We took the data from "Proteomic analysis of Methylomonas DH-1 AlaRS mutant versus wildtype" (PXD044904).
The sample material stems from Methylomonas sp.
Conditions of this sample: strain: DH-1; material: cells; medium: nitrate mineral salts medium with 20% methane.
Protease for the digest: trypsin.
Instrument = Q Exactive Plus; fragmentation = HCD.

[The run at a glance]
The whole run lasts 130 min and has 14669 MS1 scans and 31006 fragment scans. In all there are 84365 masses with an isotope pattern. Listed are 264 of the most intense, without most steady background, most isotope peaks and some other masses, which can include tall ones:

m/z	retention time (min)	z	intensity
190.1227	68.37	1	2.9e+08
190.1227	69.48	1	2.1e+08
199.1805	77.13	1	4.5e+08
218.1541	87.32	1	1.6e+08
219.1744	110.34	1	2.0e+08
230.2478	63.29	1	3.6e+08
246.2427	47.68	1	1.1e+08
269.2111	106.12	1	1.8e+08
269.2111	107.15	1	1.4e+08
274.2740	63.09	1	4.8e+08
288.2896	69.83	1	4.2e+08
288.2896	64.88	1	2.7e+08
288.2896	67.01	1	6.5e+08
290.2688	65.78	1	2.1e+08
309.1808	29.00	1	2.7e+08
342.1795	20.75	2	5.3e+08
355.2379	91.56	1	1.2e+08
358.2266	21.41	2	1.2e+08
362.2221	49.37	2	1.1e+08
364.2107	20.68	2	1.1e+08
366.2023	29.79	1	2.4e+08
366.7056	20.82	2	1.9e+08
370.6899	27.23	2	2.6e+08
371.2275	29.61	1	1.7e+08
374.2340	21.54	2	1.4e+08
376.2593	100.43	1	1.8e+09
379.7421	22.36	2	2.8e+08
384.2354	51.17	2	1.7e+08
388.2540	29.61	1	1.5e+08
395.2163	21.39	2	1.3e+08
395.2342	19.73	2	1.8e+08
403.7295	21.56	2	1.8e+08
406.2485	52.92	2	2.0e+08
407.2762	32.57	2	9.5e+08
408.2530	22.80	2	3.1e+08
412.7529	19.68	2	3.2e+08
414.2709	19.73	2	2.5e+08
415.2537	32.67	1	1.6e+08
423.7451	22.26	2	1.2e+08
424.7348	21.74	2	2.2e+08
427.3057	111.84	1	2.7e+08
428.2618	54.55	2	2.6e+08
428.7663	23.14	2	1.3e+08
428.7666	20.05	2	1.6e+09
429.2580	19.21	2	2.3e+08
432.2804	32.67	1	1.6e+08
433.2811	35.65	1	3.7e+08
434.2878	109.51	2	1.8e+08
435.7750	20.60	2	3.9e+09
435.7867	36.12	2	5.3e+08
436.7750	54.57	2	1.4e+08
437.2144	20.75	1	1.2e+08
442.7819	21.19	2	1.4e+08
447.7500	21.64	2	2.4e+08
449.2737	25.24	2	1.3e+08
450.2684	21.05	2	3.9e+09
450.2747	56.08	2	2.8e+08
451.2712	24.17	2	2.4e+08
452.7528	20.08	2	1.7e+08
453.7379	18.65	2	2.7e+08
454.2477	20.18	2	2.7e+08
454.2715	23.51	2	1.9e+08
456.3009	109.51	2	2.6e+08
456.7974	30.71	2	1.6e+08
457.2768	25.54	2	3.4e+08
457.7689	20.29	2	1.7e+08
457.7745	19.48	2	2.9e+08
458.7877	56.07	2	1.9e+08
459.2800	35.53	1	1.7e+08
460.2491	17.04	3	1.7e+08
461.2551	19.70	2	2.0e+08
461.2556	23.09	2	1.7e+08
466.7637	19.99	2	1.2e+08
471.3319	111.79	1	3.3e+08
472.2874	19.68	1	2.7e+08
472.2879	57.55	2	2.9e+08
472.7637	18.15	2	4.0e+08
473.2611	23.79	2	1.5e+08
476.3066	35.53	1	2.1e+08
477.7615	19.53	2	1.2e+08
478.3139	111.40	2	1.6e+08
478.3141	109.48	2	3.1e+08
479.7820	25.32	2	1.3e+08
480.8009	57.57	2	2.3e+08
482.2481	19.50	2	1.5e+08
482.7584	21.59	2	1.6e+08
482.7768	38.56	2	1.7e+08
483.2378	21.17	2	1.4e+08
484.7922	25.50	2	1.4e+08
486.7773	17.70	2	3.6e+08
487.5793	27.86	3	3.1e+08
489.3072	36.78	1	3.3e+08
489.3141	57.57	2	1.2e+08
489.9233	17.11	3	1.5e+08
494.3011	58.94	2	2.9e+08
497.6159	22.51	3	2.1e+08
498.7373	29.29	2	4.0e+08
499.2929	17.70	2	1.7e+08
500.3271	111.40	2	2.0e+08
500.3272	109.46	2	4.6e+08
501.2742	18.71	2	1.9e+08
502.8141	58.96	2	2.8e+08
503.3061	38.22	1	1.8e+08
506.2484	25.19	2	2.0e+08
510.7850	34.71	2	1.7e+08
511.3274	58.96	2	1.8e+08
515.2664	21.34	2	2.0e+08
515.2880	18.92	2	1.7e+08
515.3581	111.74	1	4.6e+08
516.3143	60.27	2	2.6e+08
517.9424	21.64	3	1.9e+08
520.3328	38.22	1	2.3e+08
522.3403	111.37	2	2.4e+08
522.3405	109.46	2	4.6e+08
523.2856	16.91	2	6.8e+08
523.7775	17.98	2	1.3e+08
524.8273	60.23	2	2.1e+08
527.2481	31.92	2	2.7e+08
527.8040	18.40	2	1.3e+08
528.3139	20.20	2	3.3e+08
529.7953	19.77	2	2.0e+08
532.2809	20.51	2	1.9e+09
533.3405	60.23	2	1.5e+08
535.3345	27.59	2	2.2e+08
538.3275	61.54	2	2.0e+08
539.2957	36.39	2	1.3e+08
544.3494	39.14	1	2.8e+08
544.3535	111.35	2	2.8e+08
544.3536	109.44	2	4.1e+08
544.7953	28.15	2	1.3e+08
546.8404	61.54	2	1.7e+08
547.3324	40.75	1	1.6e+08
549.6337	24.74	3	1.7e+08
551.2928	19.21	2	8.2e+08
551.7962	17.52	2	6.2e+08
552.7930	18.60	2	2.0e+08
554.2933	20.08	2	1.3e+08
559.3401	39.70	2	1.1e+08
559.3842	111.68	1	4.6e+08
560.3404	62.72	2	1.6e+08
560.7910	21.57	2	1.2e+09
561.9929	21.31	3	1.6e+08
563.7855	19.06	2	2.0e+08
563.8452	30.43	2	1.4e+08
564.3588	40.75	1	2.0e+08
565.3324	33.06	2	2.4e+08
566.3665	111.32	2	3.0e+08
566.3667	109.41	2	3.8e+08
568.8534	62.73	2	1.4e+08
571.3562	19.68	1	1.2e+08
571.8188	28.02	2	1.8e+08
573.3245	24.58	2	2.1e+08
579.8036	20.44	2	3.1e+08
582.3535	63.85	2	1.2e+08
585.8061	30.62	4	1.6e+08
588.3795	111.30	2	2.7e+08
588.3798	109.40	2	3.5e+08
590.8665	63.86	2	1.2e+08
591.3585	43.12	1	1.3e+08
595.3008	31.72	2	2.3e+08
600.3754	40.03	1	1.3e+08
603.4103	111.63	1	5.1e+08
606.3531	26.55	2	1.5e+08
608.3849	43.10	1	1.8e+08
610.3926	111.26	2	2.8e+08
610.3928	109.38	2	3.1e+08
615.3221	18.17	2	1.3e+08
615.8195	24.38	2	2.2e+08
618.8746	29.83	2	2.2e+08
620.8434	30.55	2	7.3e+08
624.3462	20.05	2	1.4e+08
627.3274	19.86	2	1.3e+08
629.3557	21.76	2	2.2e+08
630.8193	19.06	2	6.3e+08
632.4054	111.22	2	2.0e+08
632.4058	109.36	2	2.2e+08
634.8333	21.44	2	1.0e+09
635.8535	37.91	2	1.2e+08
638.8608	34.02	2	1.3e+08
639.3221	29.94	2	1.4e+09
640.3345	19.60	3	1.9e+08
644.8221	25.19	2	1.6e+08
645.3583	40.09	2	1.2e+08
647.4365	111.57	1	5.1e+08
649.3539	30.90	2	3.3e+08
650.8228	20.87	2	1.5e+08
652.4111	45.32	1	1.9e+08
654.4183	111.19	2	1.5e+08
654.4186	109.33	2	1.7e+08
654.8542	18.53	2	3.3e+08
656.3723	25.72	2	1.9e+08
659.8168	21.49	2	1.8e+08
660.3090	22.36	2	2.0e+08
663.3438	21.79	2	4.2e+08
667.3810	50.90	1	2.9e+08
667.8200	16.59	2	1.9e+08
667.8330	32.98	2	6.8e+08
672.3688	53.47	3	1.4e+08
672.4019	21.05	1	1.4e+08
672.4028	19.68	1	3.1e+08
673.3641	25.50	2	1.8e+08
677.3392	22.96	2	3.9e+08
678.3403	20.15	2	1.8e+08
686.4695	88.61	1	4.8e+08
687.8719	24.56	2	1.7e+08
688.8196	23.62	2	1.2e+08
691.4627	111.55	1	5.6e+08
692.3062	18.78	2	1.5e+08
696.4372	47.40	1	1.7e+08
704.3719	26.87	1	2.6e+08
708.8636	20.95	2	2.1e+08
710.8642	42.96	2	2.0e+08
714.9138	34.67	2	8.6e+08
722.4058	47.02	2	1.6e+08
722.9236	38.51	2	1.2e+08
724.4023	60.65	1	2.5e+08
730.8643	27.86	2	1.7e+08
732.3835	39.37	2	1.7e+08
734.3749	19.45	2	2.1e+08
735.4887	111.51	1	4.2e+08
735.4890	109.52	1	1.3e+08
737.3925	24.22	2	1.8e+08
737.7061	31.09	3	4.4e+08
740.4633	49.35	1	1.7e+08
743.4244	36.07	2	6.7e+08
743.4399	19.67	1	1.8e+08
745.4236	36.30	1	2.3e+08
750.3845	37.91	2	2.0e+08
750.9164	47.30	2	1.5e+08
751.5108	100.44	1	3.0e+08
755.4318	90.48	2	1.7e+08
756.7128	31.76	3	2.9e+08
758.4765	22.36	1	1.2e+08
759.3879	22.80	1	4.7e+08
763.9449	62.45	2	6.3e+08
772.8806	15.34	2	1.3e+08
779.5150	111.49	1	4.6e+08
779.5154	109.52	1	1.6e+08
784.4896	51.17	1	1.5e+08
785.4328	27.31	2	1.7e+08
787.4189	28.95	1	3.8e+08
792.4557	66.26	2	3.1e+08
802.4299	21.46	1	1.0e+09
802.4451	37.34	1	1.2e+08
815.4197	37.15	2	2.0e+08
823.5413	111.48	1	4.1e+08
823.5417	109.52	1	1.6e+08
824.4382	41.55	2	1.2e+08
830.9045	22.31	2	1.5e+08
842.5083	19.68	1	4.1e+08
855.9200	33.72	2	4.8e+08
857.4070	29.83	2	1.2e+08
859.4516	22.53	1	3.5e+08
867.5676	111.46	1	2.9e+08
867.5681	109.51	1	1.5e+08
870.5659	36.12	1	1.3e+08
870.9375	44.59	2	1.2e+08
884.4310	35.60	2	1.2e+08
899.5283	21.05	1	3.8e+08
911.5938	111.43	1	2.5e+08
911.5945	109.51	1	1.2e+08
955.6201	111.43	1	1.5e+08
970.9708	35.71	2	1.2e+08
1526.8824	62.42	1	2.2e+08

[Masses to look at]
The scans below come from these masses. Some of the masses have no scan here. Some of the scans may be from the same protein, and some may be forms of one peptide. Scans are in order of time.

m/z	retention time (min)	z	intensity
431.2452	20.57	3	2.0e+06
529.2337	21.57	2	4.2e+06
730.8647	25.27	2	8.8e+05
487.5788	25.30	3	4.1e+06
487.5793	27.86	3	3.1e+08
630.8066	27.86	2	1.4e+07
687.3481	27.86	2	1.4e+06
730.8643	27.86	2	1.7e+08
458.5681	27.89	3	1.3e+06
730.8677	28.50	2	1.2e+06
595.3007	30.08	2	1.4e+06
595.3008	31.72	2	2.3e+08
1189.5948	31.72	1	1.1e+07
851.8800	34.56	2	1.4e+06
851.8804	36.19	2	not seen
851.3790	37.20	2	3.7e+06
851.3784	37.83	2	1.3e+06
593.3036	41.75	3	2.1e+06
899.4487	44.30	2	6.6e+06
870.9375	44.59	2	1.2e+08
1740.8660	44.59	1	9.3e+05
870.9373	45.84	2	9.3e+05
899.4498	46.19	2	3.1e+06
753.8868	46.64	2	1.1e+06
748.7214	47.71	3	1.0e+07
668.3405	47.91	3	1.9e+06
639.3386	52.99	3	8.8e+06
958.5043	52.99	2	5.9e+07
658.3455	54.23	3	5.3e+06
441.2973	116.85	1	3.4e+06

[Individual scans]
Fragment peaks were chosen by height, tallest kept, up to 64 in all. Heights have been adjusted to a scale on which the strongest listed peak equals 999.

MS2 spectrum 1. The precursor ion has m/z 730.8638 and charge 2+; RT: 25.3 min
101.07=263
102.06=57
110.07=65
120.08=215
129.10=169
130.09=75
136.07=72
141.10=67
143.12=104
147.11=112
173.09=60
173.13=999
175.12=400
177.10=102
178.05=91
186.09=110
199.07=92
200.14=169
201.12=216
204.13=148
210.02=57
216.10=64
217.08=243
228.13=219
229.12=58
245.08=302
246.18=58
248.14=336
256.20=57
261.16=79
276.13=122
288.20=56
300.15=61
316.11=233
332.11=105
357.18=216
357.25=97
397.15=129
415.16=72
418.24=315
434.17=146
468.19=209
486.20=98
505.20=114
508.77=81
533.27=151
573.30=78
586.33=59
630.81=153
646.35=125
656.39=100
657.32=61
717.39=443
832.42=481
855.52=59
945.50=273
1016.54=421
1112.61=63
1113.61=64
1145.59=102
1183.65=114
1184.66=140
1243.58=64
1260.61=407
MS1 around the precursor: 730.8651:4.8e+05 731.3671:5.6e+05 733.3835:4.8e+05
Peptide call: SLDEALDALDKDR 0.99
From: Glutamine synthetase (glnA, A0A291ILR8, Methylomonas koyamae)
Fragment assignments:
mz,ion
102.06,imm E
173.13,a2
175.12,y1
201.12,b2
217.08,internal DE-CO
229.12,internal LD
245.08,internal DE
300.15,internal ALD
316.11,internal DEA
418.24,y3
508.77,y9 2+
533.27,y4
573.30,y10 2+
630.81,y11 2+
646.35,y5
717.39,y6
832.42,y7
945.50,y8
1016.54,y9
1243.58,y11-NH3
1260.61,y11

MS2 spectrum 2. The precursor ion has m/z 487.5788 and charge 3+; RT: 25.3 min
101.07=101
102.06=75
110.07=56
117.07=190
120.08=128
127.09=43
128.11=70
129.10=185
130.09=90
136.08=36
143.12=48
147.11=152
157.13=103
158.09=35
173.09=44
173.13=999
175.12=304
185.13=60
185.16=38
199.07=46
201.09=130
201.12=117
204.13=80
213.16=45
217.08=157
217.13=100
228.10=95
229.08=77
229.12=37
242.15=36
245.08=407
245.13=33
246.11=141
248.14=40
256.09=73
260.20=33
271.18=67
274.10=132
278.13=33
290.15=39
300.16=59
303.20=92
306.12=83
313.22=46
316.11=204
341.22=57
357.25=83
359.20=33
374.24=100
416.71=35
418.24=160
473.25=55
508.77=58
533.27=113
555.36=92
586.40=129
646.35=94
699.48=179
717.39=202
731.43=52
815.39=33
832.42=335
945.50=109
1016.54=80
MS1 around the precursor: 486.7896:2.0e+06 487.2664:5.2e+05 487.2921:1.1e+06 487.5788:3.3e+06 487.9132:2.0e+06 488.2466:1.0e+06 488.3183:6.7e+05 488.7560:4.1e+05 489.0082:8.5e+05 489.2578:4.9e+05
The same neutral mass as scan 1, at another charge and at about the same time. The peaks in common include that scan's y3, y4, y5, y6, y7, y8, y9 and y9 2+.
Peptide call: SLDEALDALDKDR 0.99
From: Glutamine synthetase (glnA, A0A291ILR8, Methylomonas koyamae)
Fragment assignments:
mz,ion
102.06,imm E
158.09,y1-NH3
173.13,a2
175.12,y1
201.12,b2
290.15,y2
300.16,internal ALD
316.11,internal DEA
359.20,y6 2+
416.71,y7 2+
418.24,y3
473.25,y8 2+
508.77,y9 2+
533.27,y4
646.35,y5
717.39,y6
832.42,y7
945.50,y8
1016.54,y9

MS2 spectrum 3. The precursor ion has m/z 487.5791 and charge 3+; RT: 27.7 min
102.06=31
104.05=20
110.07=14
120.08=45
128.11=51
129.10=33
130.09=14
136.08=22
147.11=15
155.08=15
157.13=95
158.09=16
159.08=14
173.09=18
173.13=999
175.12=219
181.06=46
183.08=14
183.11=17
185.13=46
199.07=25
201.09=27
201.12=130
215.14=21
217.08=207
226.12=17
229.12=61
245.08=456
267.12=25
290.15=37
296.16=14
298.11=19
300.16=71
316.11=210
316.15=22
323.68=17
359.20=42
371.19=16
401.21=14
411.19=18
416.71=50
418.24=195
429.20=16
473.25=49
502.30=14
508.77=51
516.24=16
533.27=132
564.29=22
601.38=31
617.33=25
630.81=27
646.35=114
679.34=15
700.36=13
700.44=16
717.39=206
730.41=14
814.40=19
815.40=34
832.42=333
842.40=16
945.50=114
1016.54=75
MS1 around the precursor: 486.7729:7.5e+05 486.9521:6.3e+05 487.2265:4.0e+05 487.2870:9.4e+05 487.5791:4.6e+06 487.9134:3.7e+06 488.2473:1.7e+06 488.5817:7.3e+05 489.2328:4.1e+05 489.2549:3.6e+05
The same precursor as scan 2, but 2 min later. The peaks in common include scan 2's y6, y6 2+, y7, y7 2+, y8, y8 2+, y9 and y9 2+.
Peptide call: SLDEALDALDKDR 0.99
From: Glutamine synthetase (glnA, A0A291ILR8, Methylomonas koyamae)
Fragment assignments:
mz,ion
102.06,imm E
157.13,internal AL-CO
158.09,y1-NH3
173.09,internal EA-CO
173.13,a2
175.12,y1
183.08,internal EA-H2O
183.11,b2-H2O
185.13,internal AL
201.09,internal EA
201.12,b2
217.08,internal DE-CO
229.12,internal LD
245.08,internal DE
290.15,y2
298.11,internal DEA-H2O
300.16,internal ALD
316.11,internal DEA
316.15,b3
323.68,y5 2+
359.20,y6 2+
371.19,internal ALDA
401.21,y3-NH3
416.71,y7 2+
418.24,y3
429.20,internal LDEA
473.25,y8 2+
508.77,y9 2+
533.27,y4
564.29,y10-H2O 2+
630.81,y11 2+
646.35,y5
700.36,y6-NH3
717.39,y6
814.40,y7-H2O
815.40,y7-NH3
832.42,y7
945.50,y8
1016.54,y9

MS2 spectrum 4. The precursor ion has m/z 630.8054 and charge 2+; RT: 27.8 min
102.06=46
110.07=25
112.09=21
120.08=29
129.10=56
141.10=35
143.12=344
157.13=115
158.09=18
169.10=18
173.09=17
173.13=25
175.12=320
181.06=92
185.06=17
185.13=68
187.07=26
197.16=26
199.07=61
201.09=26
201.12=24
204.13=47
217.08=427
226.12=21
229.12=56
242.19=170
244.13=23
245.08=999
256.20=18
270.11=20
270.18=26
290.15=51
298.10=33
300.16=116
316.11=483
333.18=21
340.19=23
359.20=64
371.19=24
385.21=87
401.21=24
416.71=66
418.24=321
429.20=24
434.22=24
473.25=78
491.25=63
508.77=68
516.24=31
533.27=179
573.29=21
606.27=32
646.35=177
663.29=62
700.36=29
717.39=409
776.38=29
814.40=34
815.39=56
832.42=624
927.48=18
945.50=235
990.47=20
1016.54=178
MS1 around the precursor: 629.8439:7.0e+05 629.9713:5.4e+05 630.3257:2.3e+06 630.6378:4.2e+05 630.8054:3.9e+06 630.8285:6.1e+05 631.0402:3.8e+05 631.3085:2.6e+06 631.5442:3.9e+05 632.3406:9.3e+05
Against scan 1, the neutral mass is about 200.12 Da lighter. The peaks in common include scan 1's y4, y5, y6, y7, y8, y9, y9 2+ and y10 2+.
Peptide call: DEALDALDKDR 0.99
From: Glutamine synthetase (glnA, A0A291ILR8, Methylomonas koyamae)
Fragment assignments:
mz,ion
102.06,imm E
112.09,imm R-NH3
157.13,internal AL-CO
158.09,y1-NH3
173.09,internal EA-CO
175.12,y1
185.13,internal AL
187.07,internal DA
201.09,internal EA
201.12,internal LD-CO
217.08,a2
229.12,internal LD
244.13,internal DK
245.08,b2
290.15,y2
298.10,b3-H2O
300.16,internal ALD
316.11,b3
359.20,y6 2+
371.19,internal ALDA
401.21,y3-NH3
416.71,y7 2+
418.24,y3
429.20,b4
473.25,y8 2+
508.77,y9 2+
516.24,y4-NH3
533.27,y4
573.29,y10 2+
646.35,y5
700.36,y6-NH3
717.39,y6
814.40,y7-H2O
815.39,y7-NH3
832.42,y7
927.48,y8-H2O
945.50,y8
1016.54,y9

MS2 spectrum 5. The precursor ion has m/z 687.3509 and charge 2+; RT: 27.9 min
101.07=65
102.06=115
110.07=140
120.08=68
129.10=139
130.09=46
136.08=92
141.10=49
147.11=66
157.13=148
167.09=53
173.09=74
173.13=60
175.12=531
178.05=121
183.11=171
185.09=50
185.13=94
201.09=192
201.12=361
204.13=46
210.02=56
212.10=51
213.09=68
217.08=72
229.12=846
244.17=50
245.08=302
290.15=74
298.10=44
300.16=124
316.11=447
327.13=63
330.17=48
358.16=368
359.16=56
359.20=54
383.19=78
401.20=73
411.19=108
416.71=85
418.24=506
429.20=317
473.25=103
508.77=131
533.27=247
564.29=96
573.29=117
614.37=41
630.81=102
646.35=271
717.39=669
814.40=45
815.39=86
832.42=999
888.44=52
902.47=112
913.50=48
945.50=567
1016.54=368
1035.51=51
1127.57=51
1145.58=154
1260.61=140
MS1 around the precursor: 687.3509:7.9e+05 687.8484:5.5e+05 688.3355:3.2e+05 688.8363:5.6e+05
Relative to scan 1, the neutral mass is about 87.03 Da lighter. The peaks in common include that scan's y6, y7, y8, y9, y9 2+, y10 2+, y11 and y11 2+.
Peptide call: LDEALDALDKDR 0.99
From: Glutamine synthetase (glnA, A0A291ILR8, Methylomonas koyamae)
Fragment assignments:
mz,ion
102.06,imm E
157.13,internal AL-CO
173.09,internal EA-CO
175.12,y1
185.13,internal AL
201.09,internal EA
201.12,a2
217.08,internal DE-CO
229.12,b2
245.08,internal DE
290.15,y2
298.10,internal DEA-H2O
300.16,internal ALD
316.11,internal DEA
330.17,a3
358.16,b3
359.16,internal DKD
401.20,a4
411.19,b4-H2O
416.71,y7 2+
418.24,y3
429.20,b4
473.25,y8 2+
508.77,y9 2+
533.27,y4
564.29,y10-H2O 2+
573.29,y10 2+
630.81,y11 2+
646.35,y5
717.39,y6
814.40,y7-H2O
815.39,y7-NH3
832.42,y7
945.50,y8
1016.54,y9
1127.57,y10-H2O
1145.58,y10
1260.61,y11

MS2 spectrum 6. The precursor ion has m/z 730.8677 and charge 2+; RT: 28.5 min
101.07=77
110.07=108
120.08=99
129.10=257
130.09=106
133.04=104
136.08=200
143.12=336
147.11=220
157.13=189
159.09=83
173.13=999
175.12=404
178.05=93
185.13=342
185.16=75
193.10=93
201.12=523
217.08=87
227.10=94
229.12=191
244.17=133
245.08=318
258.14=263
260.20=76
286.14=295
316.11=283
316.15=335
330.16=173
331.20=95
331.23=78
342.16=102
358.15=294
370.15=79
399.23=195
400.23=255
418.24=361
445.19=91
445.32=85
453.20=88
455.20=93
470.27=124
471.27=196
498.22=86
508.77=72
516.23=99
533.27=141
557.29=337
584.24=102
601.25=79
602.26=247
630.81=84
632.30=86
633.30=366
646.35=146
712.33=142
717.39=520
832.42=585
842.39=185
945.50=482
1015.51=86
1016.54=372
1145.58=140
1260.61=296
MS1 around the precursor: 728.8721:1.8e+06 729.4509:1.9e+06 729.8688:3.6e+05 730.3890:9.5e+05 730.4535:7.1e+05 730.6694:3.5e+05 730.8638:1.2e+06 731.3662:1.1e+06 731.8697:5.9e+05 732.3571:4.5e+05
Same neutral mass as scan 3, at another charge. Recurring here: that scan's y4, y5, y6, y7, y8, y9, y9 2+ and y11 2+.
Peptide call: SLDEALDALDKDR 0.99
From: Glutamine synthetase (glnA, A0A291ILR8, Methylomonas koyamae)
Fragment assignments:
mz,ion
157.13,internal AL-CO
173.13,a2
175.12,y1
185.13,internal AL
201.12,b2
217.08,internal DE-CO
229.12,internal LD
245.08,internal DE
316.11,internal DEA
316.15,b3
400.23,y3-H2O
418.24,y3
445.19,b4
498.22,b5-H2O
508.77,y9 2+
516.23,b5
533.27,y4
630.81,y11 2+
646.35,y5
717.39,y6
832.42,y7
945.50,y8
1016.54,y9
1145.58,y10
1260.61,y11

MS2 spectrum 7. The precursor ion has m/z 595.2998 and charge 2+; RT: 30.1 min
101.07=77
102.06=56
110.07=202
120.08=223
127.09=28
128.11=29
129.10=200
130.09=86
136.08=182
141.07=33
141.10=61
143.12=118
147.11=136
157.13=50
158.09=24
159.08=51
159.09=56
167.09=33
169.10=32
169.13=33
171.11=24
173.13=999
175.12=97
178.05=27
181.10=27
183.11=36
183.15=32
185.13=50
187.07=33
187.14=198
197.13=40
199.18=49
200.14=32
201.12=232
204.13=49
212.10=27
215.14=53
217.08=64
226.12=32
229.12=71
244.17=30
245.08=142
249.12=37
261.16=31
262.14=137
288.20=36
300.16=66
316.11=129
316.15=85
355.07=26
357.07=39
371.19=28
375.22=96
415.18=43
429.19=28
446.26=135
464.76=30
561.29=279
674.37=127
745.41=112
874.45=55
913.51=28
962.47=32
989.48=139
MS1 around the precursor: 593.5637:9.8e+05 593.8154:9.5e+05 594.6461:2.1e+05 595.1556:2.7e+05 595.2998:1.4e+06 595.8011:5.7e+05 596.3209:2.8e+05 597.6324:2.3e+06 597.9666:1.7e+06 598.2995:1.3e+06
Against scan 1, the neutral mass is about 271.13 Da lighter. Shared peaks include scan 1's b2. Moved by the same mass: scan 1's y3 to 147.11 (y1 here), y4 to 262.14 (y2 here), y5 to 375.22 (y3 here), y6 to 446.26 (y4 here), y7 to 561.29 (y5 here).
Peptide call: SLDEALDALDK 0.99
From: Glutamine synthetase (glnA, A0A291ILR8, Methylomonas koyamae)
Fragment assignments:
mz,ion
102.06,imm E
129.10,y1-H2O
130.09,y1-NH3
147.11,y1
157.13,internal AL-CO
159.08,internal DA-CO
173.13,a2
183.11,b2-H2O
185.13,internal AL
187.07,internal DA
201.12,b2
217.08,internal DE-CO
229.12,internal LD
245.08,internal DE
262.14,y2
300.16,internal ALD
316.11,internal DEA
316.15,b3
371.19,internal ALDA
375.22,y3
415.18,internal DALD
446.26,y4
561.29,y5
674.37,y6
745.41,y7
874.45,y8
989.48,y9

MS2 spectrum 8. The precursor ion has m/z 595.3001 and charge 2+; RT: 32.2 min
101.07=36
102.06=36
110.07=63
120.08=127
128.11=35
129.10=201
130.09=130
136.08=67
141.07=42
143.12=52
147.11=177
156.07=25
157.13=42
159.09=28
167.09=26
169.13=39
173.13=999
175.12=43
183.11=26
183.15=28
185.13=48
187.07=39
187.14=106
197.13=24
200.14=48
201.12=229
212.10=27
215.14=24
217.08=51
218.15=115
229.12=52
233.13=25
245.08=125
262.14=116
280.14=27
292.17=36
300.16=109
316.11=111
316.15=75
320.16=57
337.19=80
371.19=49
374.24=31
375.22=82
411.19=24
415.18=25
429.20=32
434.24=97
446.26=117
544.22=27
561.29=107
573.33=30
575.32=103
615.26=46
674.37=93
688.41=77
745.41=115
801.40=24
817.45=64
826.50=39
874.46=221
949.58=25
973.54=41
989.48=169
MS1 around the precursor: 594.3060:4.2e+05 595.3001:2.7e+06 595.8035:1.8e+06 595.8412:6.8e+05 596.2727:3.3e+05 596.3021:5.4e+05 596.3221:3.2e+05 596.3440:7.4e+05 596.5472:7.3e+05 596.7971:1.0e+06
Same precursor as scan 7, but 2 min later. Shared peaks include that scan's y1, y2, y3, y4, y5, y6, y7 and y9.
Peptide call: SLDEALDALDK 0.99
From: Glutamine synthetase (glnA, A0A291ILR8, Methylomonas koyamae)
Fragment assignments:
mz,ion
102.06,imm E
129.10,y1-H2O
130.09,y1-NH3
147.11,y1
157.13,internal AL-CO
173.13,a2
183.11,b2-H2O
185.13,internal AL
187.07,internal DA
201.12,b2
217.08,internal DE-CO
229.12,internal LD
245.08,internal DE
262.14,y2
300.16,internal ALD
316.11,internal DEA
316.15,b3
371.19,internal ALDA
375.22,y3
415.18,internal DALD
429.20,internal LDEA
446.26,y4
561.29,y5
674.37,y6
745.41,y7
989.48,y9

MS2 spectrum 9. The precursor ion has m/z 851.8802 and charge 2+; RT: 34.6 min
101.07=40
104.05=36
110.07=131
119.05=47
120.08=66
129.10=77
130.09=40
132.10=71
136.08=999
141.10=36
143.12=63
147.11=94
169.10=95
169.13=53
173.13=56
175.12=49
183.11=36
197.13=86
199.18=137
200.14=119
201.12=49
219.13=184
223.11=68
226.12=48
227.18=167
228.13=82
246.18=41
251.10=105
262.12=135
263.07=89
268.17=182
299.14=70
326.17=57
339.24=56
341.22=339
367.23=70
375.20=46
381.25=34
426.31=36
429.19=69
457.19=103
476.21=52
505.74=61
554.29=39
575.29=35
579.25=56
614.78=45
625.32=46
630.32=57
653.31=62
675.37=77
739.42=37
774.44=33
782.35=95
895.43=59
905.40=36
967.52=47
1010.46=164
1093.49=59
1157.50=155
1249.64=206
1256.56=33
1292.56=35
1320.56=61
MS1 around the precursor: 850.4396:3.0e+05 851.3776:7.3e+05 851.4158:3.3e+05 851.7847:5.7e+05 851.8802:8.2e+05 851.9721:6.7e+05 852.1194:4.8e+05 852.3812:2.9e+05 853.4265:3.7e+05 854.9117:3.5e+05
Peptide call: MSTHPVELDM[Oxidation]YYSL picked at isotope +1 0.99
From: Glutamine synthetase (glnA, A0A291ILR8, Methylomonas koyamae)
Fragment assignments:
mz,ion
104.05,imm M
110.07,imm H
132.10,y1
136.08,imm Y
201.12,y2-H2O
219.13,y2
326.17,internal PVE
429.19,a4
457.19,b4
505.74,b9 2+
579.25,b10 2+
653.31,b6
782.35,b7
895.43,b8
1010.46,b9
1157.50,b10
1256.56,b11-CH4SO
1292.56,a11
1320.56,b11

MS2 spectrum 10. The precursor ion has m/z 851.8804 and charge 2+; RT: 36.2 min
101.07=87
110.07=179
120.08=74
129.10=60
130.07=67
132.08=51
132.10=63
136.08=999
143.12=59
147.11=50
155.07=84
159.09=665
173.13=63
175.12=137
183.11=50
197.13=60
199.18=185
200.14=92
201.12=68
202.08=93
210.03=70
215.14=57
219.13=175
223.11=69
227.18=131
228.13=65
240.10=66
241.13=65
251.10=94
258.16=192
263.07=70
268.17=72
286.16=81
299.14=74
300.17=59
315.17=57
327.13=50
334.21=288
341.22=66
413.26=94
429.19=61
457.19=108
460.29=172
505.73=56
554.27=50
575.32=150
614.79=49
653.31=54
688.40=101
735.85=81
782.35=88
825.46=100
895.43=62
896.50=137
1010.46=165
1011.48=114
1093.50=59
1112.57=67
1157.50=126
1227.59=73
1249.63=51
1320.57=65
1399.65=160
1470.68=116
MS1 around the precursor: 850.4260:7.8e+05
Peptide call: MSTHPVELDM[Oxidation]YYSL picked at isotope +1 0.99
From: Glutamine synthetase (glnA, A0A291ILR8, Methylomonas koyamae)
Fragment assignments:
mz,ion
110.07,imm H
132.10,y1
136.08,imm Y
201.12,y2-H2O
219.13,y2
429.19,a4
457.19,b4
505.73,b9 2+
653.31,b6
782.35,b7
895.43,b8
1010.46,b9
1093.50,b10-CH4SO
1157.50,b10
1320.57,b11

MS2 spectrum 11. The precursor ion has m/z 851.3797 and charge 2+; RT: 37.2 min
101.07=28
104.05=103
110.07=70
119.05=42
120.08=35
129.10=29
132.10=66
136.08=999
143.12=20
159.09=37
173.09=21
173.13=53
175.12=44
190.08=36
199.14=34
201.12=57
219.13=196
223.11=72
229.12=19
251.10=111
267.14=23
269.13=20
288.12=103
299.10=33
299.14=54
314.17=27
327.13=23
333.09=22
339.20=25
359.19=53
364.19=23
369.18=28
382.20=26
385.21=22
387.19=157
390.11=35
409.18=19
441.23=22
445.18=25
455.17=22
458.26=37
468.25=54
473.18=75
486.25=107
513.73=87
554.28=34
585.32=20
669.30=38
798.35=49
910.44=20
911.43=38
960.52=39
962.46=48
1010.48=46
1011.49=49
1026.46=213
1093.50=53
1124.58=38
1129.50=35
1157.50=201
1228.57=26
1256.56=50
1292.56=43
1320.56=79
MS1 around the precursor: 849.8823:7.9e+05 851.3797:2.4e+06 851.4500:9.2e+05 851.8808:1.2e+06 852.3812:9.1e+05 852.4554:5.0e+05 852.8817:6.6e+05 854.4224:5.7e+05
Peptide call: M[Oxidation]STHPVELDMYYSL 0.95
From: Glutamine synthetase (glnA, A0A291ILR8, Methylomonas koyamae)
Fragment assignments:
mz,ion
104.05,imm M
110.07,imm H
132.10,y1
136.08,imm Y
201.12,y2-H2O
219.13,y2
223.11,internal YS-CO
229.12,internal VE
251.10,internal YS
299.14,internal YY-CO
327.13,internal YY
364.19,y3-H2O
382.20,y3
409.18,b4-CH4SO
445.18,a4
455.17,b4-H2O
473.18,b4
513.73,b9 2+
554.28,internal PVELD
669.30,b6
798.35,b7
911.43,b8
962.46,b9-CH4SO
1026.46,b9
1093.50,b10-CH4SO
1129.50,a10
1157.50,b10
1256.56,b11-CH4SO
1292.56,a11
1320.56,b11

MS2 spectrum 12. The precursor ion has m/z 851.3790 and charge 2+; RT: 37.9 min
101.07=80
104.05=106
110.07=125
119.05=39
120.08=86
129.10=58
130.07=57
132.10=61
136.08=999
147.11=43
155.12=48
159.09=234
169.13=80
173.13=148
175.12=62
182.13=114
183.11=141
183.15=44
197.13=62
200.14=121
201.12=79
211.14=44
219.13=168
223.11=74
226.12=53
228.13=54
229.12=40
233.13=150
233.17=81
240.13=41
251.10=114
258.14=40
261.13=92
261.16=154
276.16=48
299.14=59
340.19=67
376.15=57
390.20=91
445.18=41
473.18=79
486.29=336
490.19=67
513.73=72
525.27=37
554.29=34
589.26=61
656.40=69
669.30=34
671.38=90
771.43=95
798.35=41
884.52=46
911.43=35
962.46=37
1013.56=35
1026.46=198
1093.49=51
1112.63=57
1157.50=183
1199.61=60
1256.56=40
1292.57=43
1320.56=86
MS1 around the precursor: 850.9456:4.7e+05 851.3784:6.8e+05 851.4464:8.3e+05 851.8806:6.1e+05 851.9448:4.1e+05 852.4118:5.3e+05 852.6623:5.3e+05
The same precursor as scan 11. Recurring here: that scan's b7, b8, b9, b9 2+, b10, b11, y1 and y2.
Peptide call: M[Oxidation]STHPVELDMYYSL 0.95
From: Glutamine synthetase (glnA, A0A291ILR8, Methylomonas koyamae)
Fragment assignments:
mz,ion
104.05,imm M
110.07,imm H
132.10,y1
136.08,imm Y
201.12,y2-H2O
219.13,y2
473.18,b4
513.73,b9 2+
554.29,internal PVELD
669.30,b6
798.35,b7
911.43,b8
962.46,b9-CH4SO
1026.46,b9
1093.49,b10-CH4SO
1157.50,b10
1256.56,b11-CH4SO
1292.57,a11
1320.56,b11

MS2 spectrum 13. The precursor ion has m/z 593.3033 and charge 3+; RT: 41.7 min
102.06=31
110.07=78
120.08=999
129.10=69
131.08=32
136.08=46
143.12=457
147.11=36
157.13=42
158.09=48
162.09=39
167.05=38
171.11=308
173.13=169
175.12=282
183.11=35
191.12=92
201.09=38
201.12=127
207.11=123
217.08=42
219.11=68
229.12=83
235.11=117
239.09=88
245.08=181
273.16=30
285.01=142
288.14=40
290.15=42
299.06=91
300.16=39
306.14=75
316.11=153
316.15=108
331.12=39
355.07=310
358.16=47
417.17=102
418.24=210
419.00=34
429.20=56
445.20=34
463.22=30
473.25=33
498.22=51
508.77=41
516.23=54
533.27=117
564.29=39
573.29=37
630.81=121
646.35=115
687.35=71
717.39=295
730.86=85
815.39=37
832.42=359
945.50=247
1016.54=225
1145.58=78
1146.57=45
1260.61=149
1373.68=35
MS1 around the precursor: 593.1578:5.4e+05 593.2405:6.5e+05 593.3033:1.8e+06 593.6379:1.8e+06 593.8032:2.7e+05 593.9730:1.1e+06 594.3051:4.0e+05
Compared with scan 6, this peptide measures about 317.17 Da heavier. Recurring here: that scan's y6, y7, y8, y9, y9 2+, y10, y11 and y11 2+.
Peptide call: VAFSLDEALDALDKDR 0.99
From: Glutamine synthetase (glnA, A0A291ILR8, Methylomonas koyamae)
Fragment assignments:
mz,ion
102.06,imm E
120.08,imm F
143.12,a2
158.09,y1-NH3
171.11,b2
173.13,internal SL-CO
175.12,y1
183.11,internal SL-H2O
191.12,internal AF-CO
201.09,internal EA
201.12,internal SL
207.11,internal FS-CO
217.08,internal DE-CO
219.11,internal AF
229.12,internal LD
235.11,internal FS
245.08,internal DE
288.14,internal AFS-H2O
290.15,y2
300.16,internal ALD
306.14,internal AFS
316.11,internal DEA
316.15,internal SLD
358.16,internal LDE
418.24,y3
429.20,internal LDEA
463.22,internal FSLD
473.25,y8 2+
508.77,y9 2+
533.27,y4
564.29,y10-H2O 2+
573.29,y10 2+
630.81,y11 2+
646.35,y5
687.35,y12 2+
717.39,y6
730.86,y13 2+
815.39,b8-H2O
832.42,y7
945.50,y8
1016.54,y9
1145.58,y10
1260.61,y11

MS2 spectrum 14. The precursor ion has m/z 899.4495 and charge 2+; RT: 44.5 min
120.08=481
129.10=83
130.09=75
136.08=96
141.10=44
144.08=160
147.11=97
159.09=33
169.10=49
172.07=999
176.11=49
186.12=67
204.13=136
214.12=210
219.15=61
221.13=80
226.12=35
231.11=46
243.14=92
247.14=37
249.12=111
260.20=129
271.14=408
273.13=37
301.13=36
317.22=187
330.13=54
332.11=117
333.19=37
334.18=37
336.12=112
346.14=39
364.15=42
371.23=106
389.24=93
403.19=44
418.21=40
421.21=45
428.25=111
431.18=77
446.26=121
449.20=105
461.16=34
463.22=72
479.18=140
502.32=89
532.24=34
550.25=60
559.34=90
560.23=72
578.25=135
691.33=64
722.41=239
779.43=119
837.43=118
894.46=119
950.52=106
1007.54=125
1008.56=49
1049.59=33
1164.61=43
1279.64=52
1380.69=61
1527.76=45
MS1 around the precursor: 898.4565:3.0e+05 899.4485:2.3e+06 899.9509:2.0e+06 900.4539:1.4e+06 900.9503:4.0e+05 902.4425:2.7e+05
Peptide call: [Carbamidomethyl]-GGVFTDDVIDGYIELK 0.75
From: Glutamine synthetase (glnA, A0A291ILR8, Methylomonas koyamae), if the peptide is right
Fragment assignments:
mz,ion
120.08,imm F
129.10,y1-H2O
130.09,y1-NH3
136.08,imm Y
144.08,a2
147.11,y1
172.07,b2
219.15,internal VF-CO
221.13,internal FT-CO
231.11,internal FT-H2O
243.14,a3
247.14,internal VF
249.12,internal FT
260.20,y2
271.14,b3
330.13,internal DDV
332.11,internal TDD
334.18,internal GYI
336.12,internal DGY
346.14,internal FTD-H2O
364.15,internal FTD
371.23,y3-H2O
389.24,y3
418.21,b4
431.18,internal TDDV
449.20,internal IDGY
463.22,internal VFTD
479.18,internal FTDD
502.32,y4
722.41,y6
837.43,y7
950.52,y8
1049.59,y9
1164.61,y10
1279.64,y11
1380.69,y12
1527.76,y13

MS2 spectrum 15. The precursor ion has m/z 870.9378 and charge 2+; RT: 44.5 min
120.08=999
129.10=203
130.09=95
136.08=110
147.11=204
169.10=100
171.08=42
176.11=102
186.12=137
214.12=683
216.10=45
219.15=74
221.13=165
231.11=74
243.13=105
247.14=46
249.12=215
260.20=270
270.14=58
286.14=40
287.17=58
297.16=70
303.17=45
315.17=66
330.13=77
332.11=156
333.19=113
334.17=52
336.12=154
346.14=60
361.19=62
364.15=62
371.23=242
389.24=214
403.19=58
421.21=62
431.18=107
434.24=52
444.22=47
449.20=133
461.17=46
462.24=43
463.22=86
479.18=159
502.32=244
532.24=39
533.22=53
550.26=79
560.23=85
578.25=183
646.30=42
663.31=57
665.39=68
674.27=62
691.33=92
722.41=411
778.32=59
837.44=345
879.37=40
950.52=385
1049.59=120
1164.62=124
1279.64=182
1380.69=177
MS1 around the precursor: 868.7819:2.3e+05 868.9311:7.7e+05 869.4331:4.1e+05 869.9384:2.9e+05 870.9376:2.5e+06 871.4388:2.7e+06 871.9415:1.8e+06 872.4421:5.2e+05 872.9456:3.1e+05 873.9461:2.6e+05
Peptide call: GGVFTDDVIDGYIELK 0.99
From: Glutamine synthetase (glnA, A0A291ILR8, Methylomonas koyamae)
Fragment assignments:
mz,ion
120.08,imm F
129.10,y1-H2O
130.09,y1-NH3
136.08,imm Y
147.11,y1
186.12,a3
214.12,b3
219.15,internal VF-CO
221.13,internal FT-CO
231.11,internal FT-H2O
243.13,internal IE
247.14,internal VF
249.12,internal FT
260.20,y2
286.14,internal IDG
330.13,internal DDV
332.11,internal TDD
333.19,a4
336.12,internal DGY
346.14,internal FTD-H2O
361.19,b4
364.15,internal FTD
371.23,y3-H2O
389.24,y3
431.18,internal TDDV
434.24,a5
444.22,b5-H2O
449.20,internal IDGY
462.24,b5
463.22,internal VFTD
479.18,internal FTDD
502.32,y4
665.39,y5
674.27,b7-H2O
722.41,y6
837.44,y7
950.52,y8
1049.59,y9
1164.62,y10
1279.64,y11
1380.69,y12

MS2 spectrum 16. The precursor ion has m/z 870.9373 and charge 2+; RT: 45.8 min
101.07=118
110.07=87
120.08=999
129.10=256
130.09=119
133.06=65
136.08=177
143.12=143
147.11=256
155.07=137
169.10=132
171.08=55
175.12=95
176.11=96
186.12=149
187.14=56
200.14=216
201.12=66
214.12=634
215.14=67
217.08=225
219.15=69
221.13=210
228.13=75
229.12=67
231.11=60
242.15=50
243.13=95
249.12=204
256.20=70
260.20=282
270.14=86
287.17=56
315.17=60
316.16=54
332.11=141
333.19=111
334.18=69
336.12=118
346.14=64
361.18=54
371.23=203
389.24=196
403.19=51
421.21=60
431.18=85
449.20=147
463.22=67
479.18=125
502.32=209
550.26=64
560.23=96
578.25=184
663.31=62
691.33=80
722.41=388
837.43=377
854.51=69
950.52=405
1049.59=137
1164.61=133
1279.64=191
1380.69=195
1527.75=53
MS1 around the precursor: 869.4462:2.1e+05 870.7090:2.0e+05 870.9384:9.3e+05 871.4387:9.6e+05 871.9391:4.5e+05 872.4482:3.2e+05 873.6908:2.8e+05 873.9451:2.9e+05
The same precursor as scan 15. Recurring here: that scan's y4, y6, y7, y8, y9, y10, y11 and y12.
Peptide call: GGVFTDDVIDGYIELK 0.99
From: Glutamine synthetase (glnA, A0A291ILR8, Methylomonas koyamae)
Fragment assignments:
mz,ion
120.08,imm F
129.10,y1-H2O
130.09,y1-NH3
136.08,imm Y
147.11,y1
186.12,a3
201.12,internal ID-CO
214.12,b3
215.14,internal IE-CO
217.08,internal TD
221.13,internal FT-CO
229.12,internal ID
231.11,internal FT-H2O
243.13,internal IE
249.12,internal FT
260.20,y2
332.11,internal TDD
333.19,a4
334.18,internal GYI
336.12,internal DGY
361.18,b4
371.23,y3-H2O
389.24,y3
431.18,internal TDDV
449.20,internal IDGY
463.22,internal VFTD
479.18,internal FTDD
502.32,y4
722.41,y6
837.43,y7
950.52,y8
1049.59,y9
1164.61,y10
1279.64,y11
1380.69,y12
1527.75,y13

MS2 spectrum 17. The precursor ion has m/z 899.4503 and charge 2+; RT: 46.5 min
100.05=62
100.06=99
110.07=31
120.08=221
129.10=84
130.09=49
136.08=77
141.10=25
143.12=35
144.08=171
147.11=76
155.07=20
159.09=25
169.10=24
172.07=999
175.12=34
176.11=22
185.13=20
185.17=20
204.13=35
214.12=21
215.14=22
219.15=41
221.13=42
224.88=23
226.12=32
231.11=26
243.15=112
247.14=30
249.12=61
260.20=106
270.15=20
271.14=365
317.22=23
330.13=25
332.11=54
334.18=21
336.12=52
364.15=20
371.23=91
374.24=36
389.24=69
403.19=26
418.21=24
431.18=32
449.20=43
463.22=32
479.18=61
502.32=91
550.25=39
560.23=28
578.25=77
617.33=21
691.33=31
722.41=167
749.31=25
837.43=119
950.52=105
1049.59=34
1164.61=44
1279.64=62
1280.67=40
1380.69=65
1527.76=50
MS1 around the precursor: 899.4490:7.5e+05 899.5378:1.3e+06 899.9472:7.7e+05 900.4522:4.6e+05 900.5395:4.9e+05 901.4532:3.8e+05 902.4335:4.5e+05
Relative to scan 15, this peptide measures about 57.02 Da heavier. Shared peaks include that scan's y4, y6, y7, y8, y9, y10, y11 and y12. Shifted by that mass: scan 15's b3 to 271.14, b4 to 418.21.
Peptide call: [Carbamidomethyl]-GGVFTDDVIDGYIELK 0.75
From: Glutamine synthetase (glnA, A0A291ILR8, Methylomonas koyamae), if the peptide is right
Fragment assignments:
mz,ion
120.08,imm F
129.10,y1-H2O
130.09,y1-NH3
136.08,imm Y
144.08,a2
147.11,y1
172.07,b2
219.15,internal VF-CO
221.13,internal FT-CO
231.11,internal FT-H2O
243.15,a3
247.14,internal VF
249.12,internal FT
260.20,y2
271.14,b3
330.13,internal DDV
332.11,internal TDD
334.18,internal GYI
336.12,internal DGY
364.15,internal FTD
371.23,y3-H2O
389.24,y3
418.21,b4
431.18,internal TDDV
449.20,internal IDGY
463.22,internal VFTD
479.18,internal FTDD
502.32,y4
722.41,y6
749.31,b7
837.43,y7
950.52,y8
1049.59,y9
1164.61,y10
1279.64,y11
1380.69,y12
1527.76,y13

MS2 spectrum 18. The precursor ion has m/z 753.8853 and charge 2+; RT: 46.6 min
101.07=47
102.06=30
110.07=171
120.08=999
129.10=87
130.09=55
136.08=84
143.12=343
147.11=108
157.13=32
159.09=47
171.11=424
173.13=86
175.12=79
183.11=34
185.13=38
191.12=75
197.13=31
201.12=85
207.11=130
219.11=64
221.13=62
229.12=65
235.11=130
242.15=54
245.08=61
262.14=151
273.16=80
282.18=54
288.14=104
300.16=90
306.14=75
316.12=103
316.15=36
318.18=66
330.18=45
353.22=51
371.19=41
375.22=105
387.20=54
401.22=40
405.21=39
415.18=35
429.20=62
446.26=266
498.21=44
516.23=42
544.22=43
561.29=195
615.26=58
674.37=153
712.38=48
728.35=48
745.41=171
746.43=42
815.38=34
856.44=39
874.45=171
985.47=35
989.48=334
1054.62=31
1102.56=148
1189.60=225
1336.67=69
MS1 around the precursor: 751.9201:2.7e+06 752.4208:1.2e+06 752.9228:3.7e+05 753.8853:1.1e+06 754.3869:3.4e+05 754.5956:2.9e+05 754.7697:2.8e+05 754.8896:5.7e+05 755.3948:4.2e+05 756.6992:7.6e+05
Relative to scan 13, the neutral mass is about 271.13 Da lighter. Recurring here: that scan's b2. Shifted by that mass: scan 13's y3 to 147.11 (y1 here), y4 to 262.14 (y2 here), y5 to 375.22 (y3 here), y6 to 446.26 (y4 here), y7 to 561.29 (y5 here).
Peptide call: VAFSLDEALDALDK 0.99
From: Glutamine synthetase (glnA, A0A291ILR8, Methylomonas koyamae)
Fragment assignments:
mz,ion
102.06,imm E
120.08,imm F
129.10,y1-H2O
130.09,y1-NH3
143.12,a2
147.11,y1
157.13,internal AL-CO
171.11,b2
173.13,internal SL-CO
183.11,internal SL-H2O
185.13,internal AL
191.12,internal AF-CO
201.12,internal SL
207.11,internal FS-CO
219.11,internal AF
229.12,internal LD
235.11,internal FS
245.08,internal DE
262.14,y2
288.14,internal AFS-H2O
300.16,internal ALD
306.14,internal AFS
316.12,internal DEA
316.15,internal SLD
318.18,b3
371.19,internal ALDA
375.22,y3
387.20,b4-H2O
405.21,b4
415.18,internal DALD
429.20,internal LDEA
446.26,y4
561.29,y5
674.37,y6
745.41,y7
856.44,y8-H2O
874.45,y8
989.48,y9
1102.56,y10
1189.60,y11
1336.67,y12

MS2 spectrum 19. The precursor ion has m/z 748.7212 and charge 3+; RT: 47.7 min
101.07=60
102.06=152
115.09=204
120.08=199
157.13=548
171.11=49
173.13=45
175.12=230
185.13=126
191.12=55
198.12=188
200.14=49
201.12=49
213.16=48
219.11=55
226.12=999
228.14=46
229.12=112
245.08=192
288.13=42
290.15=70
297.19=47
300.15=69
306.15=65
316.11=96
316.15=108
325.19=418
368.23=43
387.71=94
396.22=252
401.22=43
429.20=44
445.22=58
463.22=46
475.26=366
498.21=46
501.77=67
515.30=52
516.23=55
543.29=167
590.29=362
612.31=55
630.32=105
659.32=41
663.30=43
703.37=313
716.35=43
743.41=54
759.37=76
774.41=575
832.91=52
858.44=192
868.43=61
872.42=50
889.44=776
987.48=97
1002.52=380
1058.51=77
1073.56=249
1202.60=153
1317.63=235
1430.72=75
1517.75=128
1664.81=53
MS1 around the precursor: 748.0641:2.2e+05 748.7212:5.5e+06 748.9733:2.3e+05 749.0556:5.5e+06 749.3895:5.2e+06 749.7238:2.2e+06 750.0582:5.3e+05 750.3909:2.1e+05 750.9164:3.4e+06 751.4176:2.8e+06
Peptide call: AIPQVAFSLDEALDALDK[Carbamidomethyl]DR 0.75 or AIPQVAFSLDEALDALDKD[Carbamidomethyl]R 0.05 or AIPQVAFSLDEALDALD[Carbamidomethyl]KDR 0.05
Localization is not certain.
From: Glutamine synthetase (glnA, A0A291ILR8, Methylomonas koyamae)
Fragment assignments (best match):
mz,ion
101.07,imm Q
102.06,imm E
120.08,imm F
157.13,a2
171.11,internal VA
173.13,internal SL-CO
175.12,y1
185.13,b2
191.12,internal AF-CO
198.12,internal PQ-CO
200.14,internal QV-CO
201.12,internal SL
219.11,internal AF
226.12,internal PQ
228.14,internal QV
229.12,internal LD
245.08,internal DE
288.13,internal AFS-H2O
290.15,y2
300.15,internal ALD
306.15,internal AFS
316.11,internal DEA
316.15,internal SLD
325.19,internal PQV
387.71,y6 2+
396.22,internal PQVA
429.20,internal LDEA
445.22,y7 2+
463.22,internal FSLD
475.26,y3
501.77,y8 2+
543.29,internal PQVAF
590.29,y4
630.32,internal PQVAFS
659.32,y11 2+
703.37,y5
759.37,y13 2+
774.41,y6
832.91,y14 2+
868.43,y15 2+
872.42,y7-NH3
889.44,y7
1002.52,y8
1073.56,y9
1202.60,y10
1317.63,y11
1430.72,y12
1517.75,y13
1664.81,y14

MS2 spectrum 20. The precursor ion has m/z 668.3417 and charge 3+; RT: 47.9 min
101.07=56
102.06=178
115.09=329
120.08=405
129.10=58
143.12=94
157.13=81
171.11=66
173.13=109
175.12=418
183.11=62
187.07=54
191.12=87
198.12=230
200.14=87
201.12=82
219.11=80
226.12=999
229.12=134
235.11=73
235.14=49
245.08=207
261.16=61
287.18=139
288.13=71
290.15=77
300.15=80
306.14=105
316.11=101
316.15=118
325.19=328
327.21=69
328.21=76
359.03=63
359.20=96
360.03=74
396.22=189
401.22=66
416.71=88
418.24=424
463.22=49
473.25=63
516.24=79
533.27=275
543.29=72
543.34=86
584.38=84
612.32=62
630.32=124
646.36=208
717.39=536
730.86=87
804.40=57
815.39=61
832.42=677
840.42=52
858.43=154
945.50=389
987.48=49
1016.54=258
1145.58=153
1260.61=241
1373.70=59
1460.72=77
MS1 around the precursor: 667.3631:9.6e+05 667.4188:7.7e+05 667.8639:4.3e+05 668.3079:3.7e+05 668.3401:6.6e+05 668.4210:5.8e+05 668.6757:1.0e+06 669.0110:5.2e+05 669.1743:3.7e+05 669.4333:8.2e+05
Relative to scan 13, the neutral mass is about 225.12 Da heavier. Shared peaks include scan 13's y6, y7, y8, y8 2+, y9, y10, y11 and y13 2+. Moved by the same mass: that scan's b2 to 396.22 (b4 here).
Peptide call: PQVAFSLDEALDALDKDR 0.99
From: Glutamine synthetase (glnA, A0A291ILR8, Methylomonas koyamae)
Fragment assignments:
mz,ion
101.07,imm Q
102.06,imm E
120.08,imm F
143.12,internal VA-CO
171.11,internal VA
173.13,internal SL-CO
175.12,y1
183.11,internal SL-H2O
187.07,internal DA
191.12,internal AF-CO
198.12,a2
201.12,internal SL
219.11,internal AF
226.12,b2
229.12,internal LD
235.11,internal FS
245.08,internal DE
288.13,internal AFS-H2O
290.15,y2
300.15,internal ALD
306.14,internal AFS
316.11,internal DEA
316.15,internal SLD
325.19,b3
359.20,y6 2+
396.22,b4
401.22,y3-NH3
416.71,y7 2+
418.24,y3
463.22,internal FSLD
473.25,y8 2+
516.24,y4-NH3
533.27,y4
612.32,b6-H2O
630.32,b6
646.36,y5
717.39,y6
730.86,y13 2+
804.40,y14 2+
815.39,y7-NH3
832.42,y7
840.42,b8-H2O
858.43,b8
945.50,y8
987.48,b9
1016.54,y9
1145.58,y10
1260.61,y11
1373.70,y12
1460.72,y13

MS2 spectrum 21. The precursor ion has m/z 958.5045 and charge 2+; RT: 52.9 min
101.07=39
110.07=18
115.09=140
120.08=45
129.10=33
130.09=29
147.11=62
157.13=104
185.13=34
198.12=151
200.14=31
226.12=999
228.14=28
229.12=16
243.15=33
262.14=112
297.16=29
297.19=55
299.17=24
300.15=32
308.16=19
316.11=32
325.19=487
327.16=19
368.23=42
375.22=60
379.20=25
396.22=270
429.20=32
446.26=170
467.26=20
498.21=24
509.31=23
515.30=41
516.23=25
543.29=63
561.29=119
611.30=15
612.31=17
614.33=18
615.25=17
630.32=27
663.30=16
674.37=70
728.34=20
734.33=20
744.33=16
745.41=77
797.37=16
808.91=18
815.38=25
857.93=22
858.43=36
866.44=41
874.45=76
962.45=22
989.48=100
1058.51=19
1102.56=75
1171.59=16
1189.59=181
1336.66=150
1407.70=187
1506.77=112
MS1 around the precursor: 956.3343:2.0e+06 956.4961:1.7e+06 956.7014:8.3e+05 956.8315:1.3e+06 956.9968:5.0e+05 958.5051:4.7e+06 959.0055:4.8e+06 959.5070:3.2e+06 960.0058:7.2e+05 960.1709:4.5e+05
Compared with scan 18, this peptide measures about 409.24 Da heavier. Shared peaks include scan 18's y5, y6, y7, y8, y9, y10, y11 and y12.
Peptide call: AIPQVAFSLDEALDALDK 0.99
From: Glutamine synthetase (glnA, A0A291ILR8, Methylomonas koyamae)
Fragment assignments:
mz,ion
101.07,imm Q
120.08,imm F
129.10,y1-H2O
130.09,y1-NH3
147.11,y1
157.13,a2
185.13,b2
262.14,y2
299.17,internal QVA
300.15,internal ALD
316.11,internal DEA
325.19,internal PQV
375.22,y3
396.22,internal PQVA
429.20,internal LDEA
446.26,y4
509.31,b5
543.29,internal PQVAF
561.29,y5
630.32,internal PQVAFS
674.37,y6
745.41,y7
808.91,y15-H2O 2+
857.93,y16-NH3 2+
858.43,y16-NH3 2+ iso1
866.44,y16 2+
874.45,y8
989.48,y9
1102.56,y10
1171.59,b11
1189.59,y11
1336.66,y12
1407.70,y13
1506.77,y14

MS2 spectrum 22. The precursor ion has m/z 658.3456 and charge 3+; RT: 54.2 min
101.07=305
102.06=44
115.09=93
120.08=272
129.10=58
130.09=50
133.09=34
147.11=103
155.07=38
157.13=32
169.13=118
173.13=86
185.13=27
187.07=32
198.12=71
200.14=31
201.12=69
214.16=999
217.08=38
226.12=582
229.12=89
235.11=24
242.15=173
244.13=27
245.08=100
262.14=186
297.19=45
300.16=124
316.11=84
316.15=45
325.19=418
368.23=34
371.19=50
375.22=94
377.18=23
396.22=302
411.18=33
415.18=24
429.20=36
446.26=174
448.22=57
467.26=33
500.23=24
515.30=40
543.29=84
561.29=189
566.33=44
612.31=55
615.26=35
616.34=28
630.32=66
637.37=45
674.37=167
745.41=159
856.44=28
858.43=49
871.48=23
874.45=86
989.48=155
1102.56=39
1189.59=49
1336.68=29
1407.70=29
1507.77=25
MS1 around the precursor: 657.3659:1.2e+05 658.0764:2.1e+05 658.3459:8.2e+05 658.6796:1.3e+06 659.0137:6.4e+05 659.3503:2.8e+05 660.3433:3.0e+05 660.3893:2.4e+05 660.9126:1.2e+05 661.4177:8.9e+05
Against scan 21, the neutral mass is about 57.02 Da heavier. Shared peaks include that scan's y5, y6, y7, y8, y9, y10, y11 and y13. Shifted by that mass: that scan's b2 to 242.15, b5 to 566.33.
Peptide call: [Carbamidomethyl]-AIPQVAFSLDEALDALDK 0.65
From: Glutamine synthetase (glnA, A0A291ILR8, Methylomonas koyamae), if the peptide is right
Fragment assignments:
mz,ion
101.07,a1
102.06,imm E
120.08,imm F
129.10,y1-H2O
130.09,y1-NH3
147.11,y1
157.13,internal AL-CO
173.13,internal SL-CO
185.13,internal AL
187.07,internal DA
198.12,internal PQ-CO
201.12,internal SL
214.16,a2
217.08,internal DE-CO
226.12,internal PQ
229.12,internal LD
235.11,internal FS
242.15,b2
244.13,y2-H2O
245.08,internal DE
262.14,y2
300.16,internal ALD
316.11,internal DEA
316.15,internal SLD
325.19,internal PQV
371.19,internal ALDA
375.22,y3
396.22,internal PQVA
415.18,internal DALD
429.20,internal LDEA
446.26,y4
467.26,b4
543.29,internal PQVAF
561.29,y5
566.33,b5
630.32,internal PQVAFS
637.37,b6
674.37,y6
745.41,y7
856.44,y8-H2O
874.45,y8
989.48,y9
1102.56,y10
1189.59,y11
1407.70,y13

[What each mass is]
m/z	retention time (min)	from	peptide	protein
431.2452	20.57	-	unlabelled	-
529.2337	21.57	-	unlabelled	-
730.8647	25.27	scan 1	SLDEALDALDKDR	glnA
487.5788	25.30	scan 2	SLDEALDALDKDR	glnA
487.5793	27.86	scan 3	SLDEALDALDKDR	glnA
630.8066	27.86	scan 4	DEALDALDKDR	glnA
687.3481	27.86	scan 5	LDEALDALDKDR	glnA
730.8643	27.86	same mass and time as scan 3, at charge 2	SLDEALDALDKDR	glnA
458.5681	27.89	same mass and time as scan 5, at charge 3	LDEALDALDKDR	glnA
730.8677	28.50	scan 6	SLDEALDALDKDR	glnA
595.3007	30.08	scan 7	SLDEALDALDK	glnA
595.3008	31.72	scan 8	SLDEALDALDK	glnA
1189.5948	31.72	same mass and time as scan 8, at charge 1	SLDEALDALDK	glnA
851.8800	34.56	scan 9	MSTHPVELDM[Oxidation]YYSL picked at isotope +1	glnA
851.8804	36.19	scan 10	MSTHPVELDM[Oxidation]YYSL picked at isotope +1	glnA
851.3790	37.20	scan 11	M[Oxidation]STHPVELDMYYSL	glnA
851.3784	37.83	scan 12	M[Oxidation]STHPVELDMYYSL	glnA
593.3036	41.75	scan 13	VAFSLDEALDALDKDR	glnA
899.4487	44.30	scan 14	[Carbamidomethyl]-GGVFTDDVIDGYIELK (uncertain)	glnA, if the peptide is right
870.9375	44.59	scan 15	GGVFTDDVIDGYIELK	glnA
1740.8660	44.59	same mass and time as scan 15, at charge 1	GGVFTDDVIDGYIELK	glnA
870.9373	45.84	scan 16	GGVFTDDVIDGYIELK	glnA
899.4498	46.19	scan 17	[Carbamidomethyl]-GGVFTDDVIDGYIELK (uncertain)	glnA, if the peptide is right
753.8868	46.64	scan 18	VAFSLDEALDALDK	glnA
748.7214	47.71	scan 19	AIPQVAFSLDEALDALDK[Carbamidomethyl]DR (site uncertain)	glnA
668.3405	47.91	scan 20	PQVAFSLDEALDALDKDR	glnA
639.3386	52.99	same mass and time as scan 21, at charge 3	AIPQVAFSLDEALDALDK	glnA
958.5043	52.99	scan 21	AIPQVAFSLDEALDALDK	glnA
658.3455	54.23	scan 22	[Carbamidomethyl]-AIPQVAFSLDEALDALDK (uncertain)	glnA, if the peptide is right
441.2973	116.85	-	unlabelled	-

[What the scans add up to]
- Scans 1, 2, 3, 4, 5, 6, 7, 8, 9, 10, 11, 12, 13, 15, 16, 18, 19, 20 and 21: 11 peptides of Glutamine synthetase (glnA, A0A291ILR8, Methylomonas koyamae). These scans cover residues 407-426, 432-447 and 456-469 of its 469 residues. Scans 14, 17 and 22 may belong here too.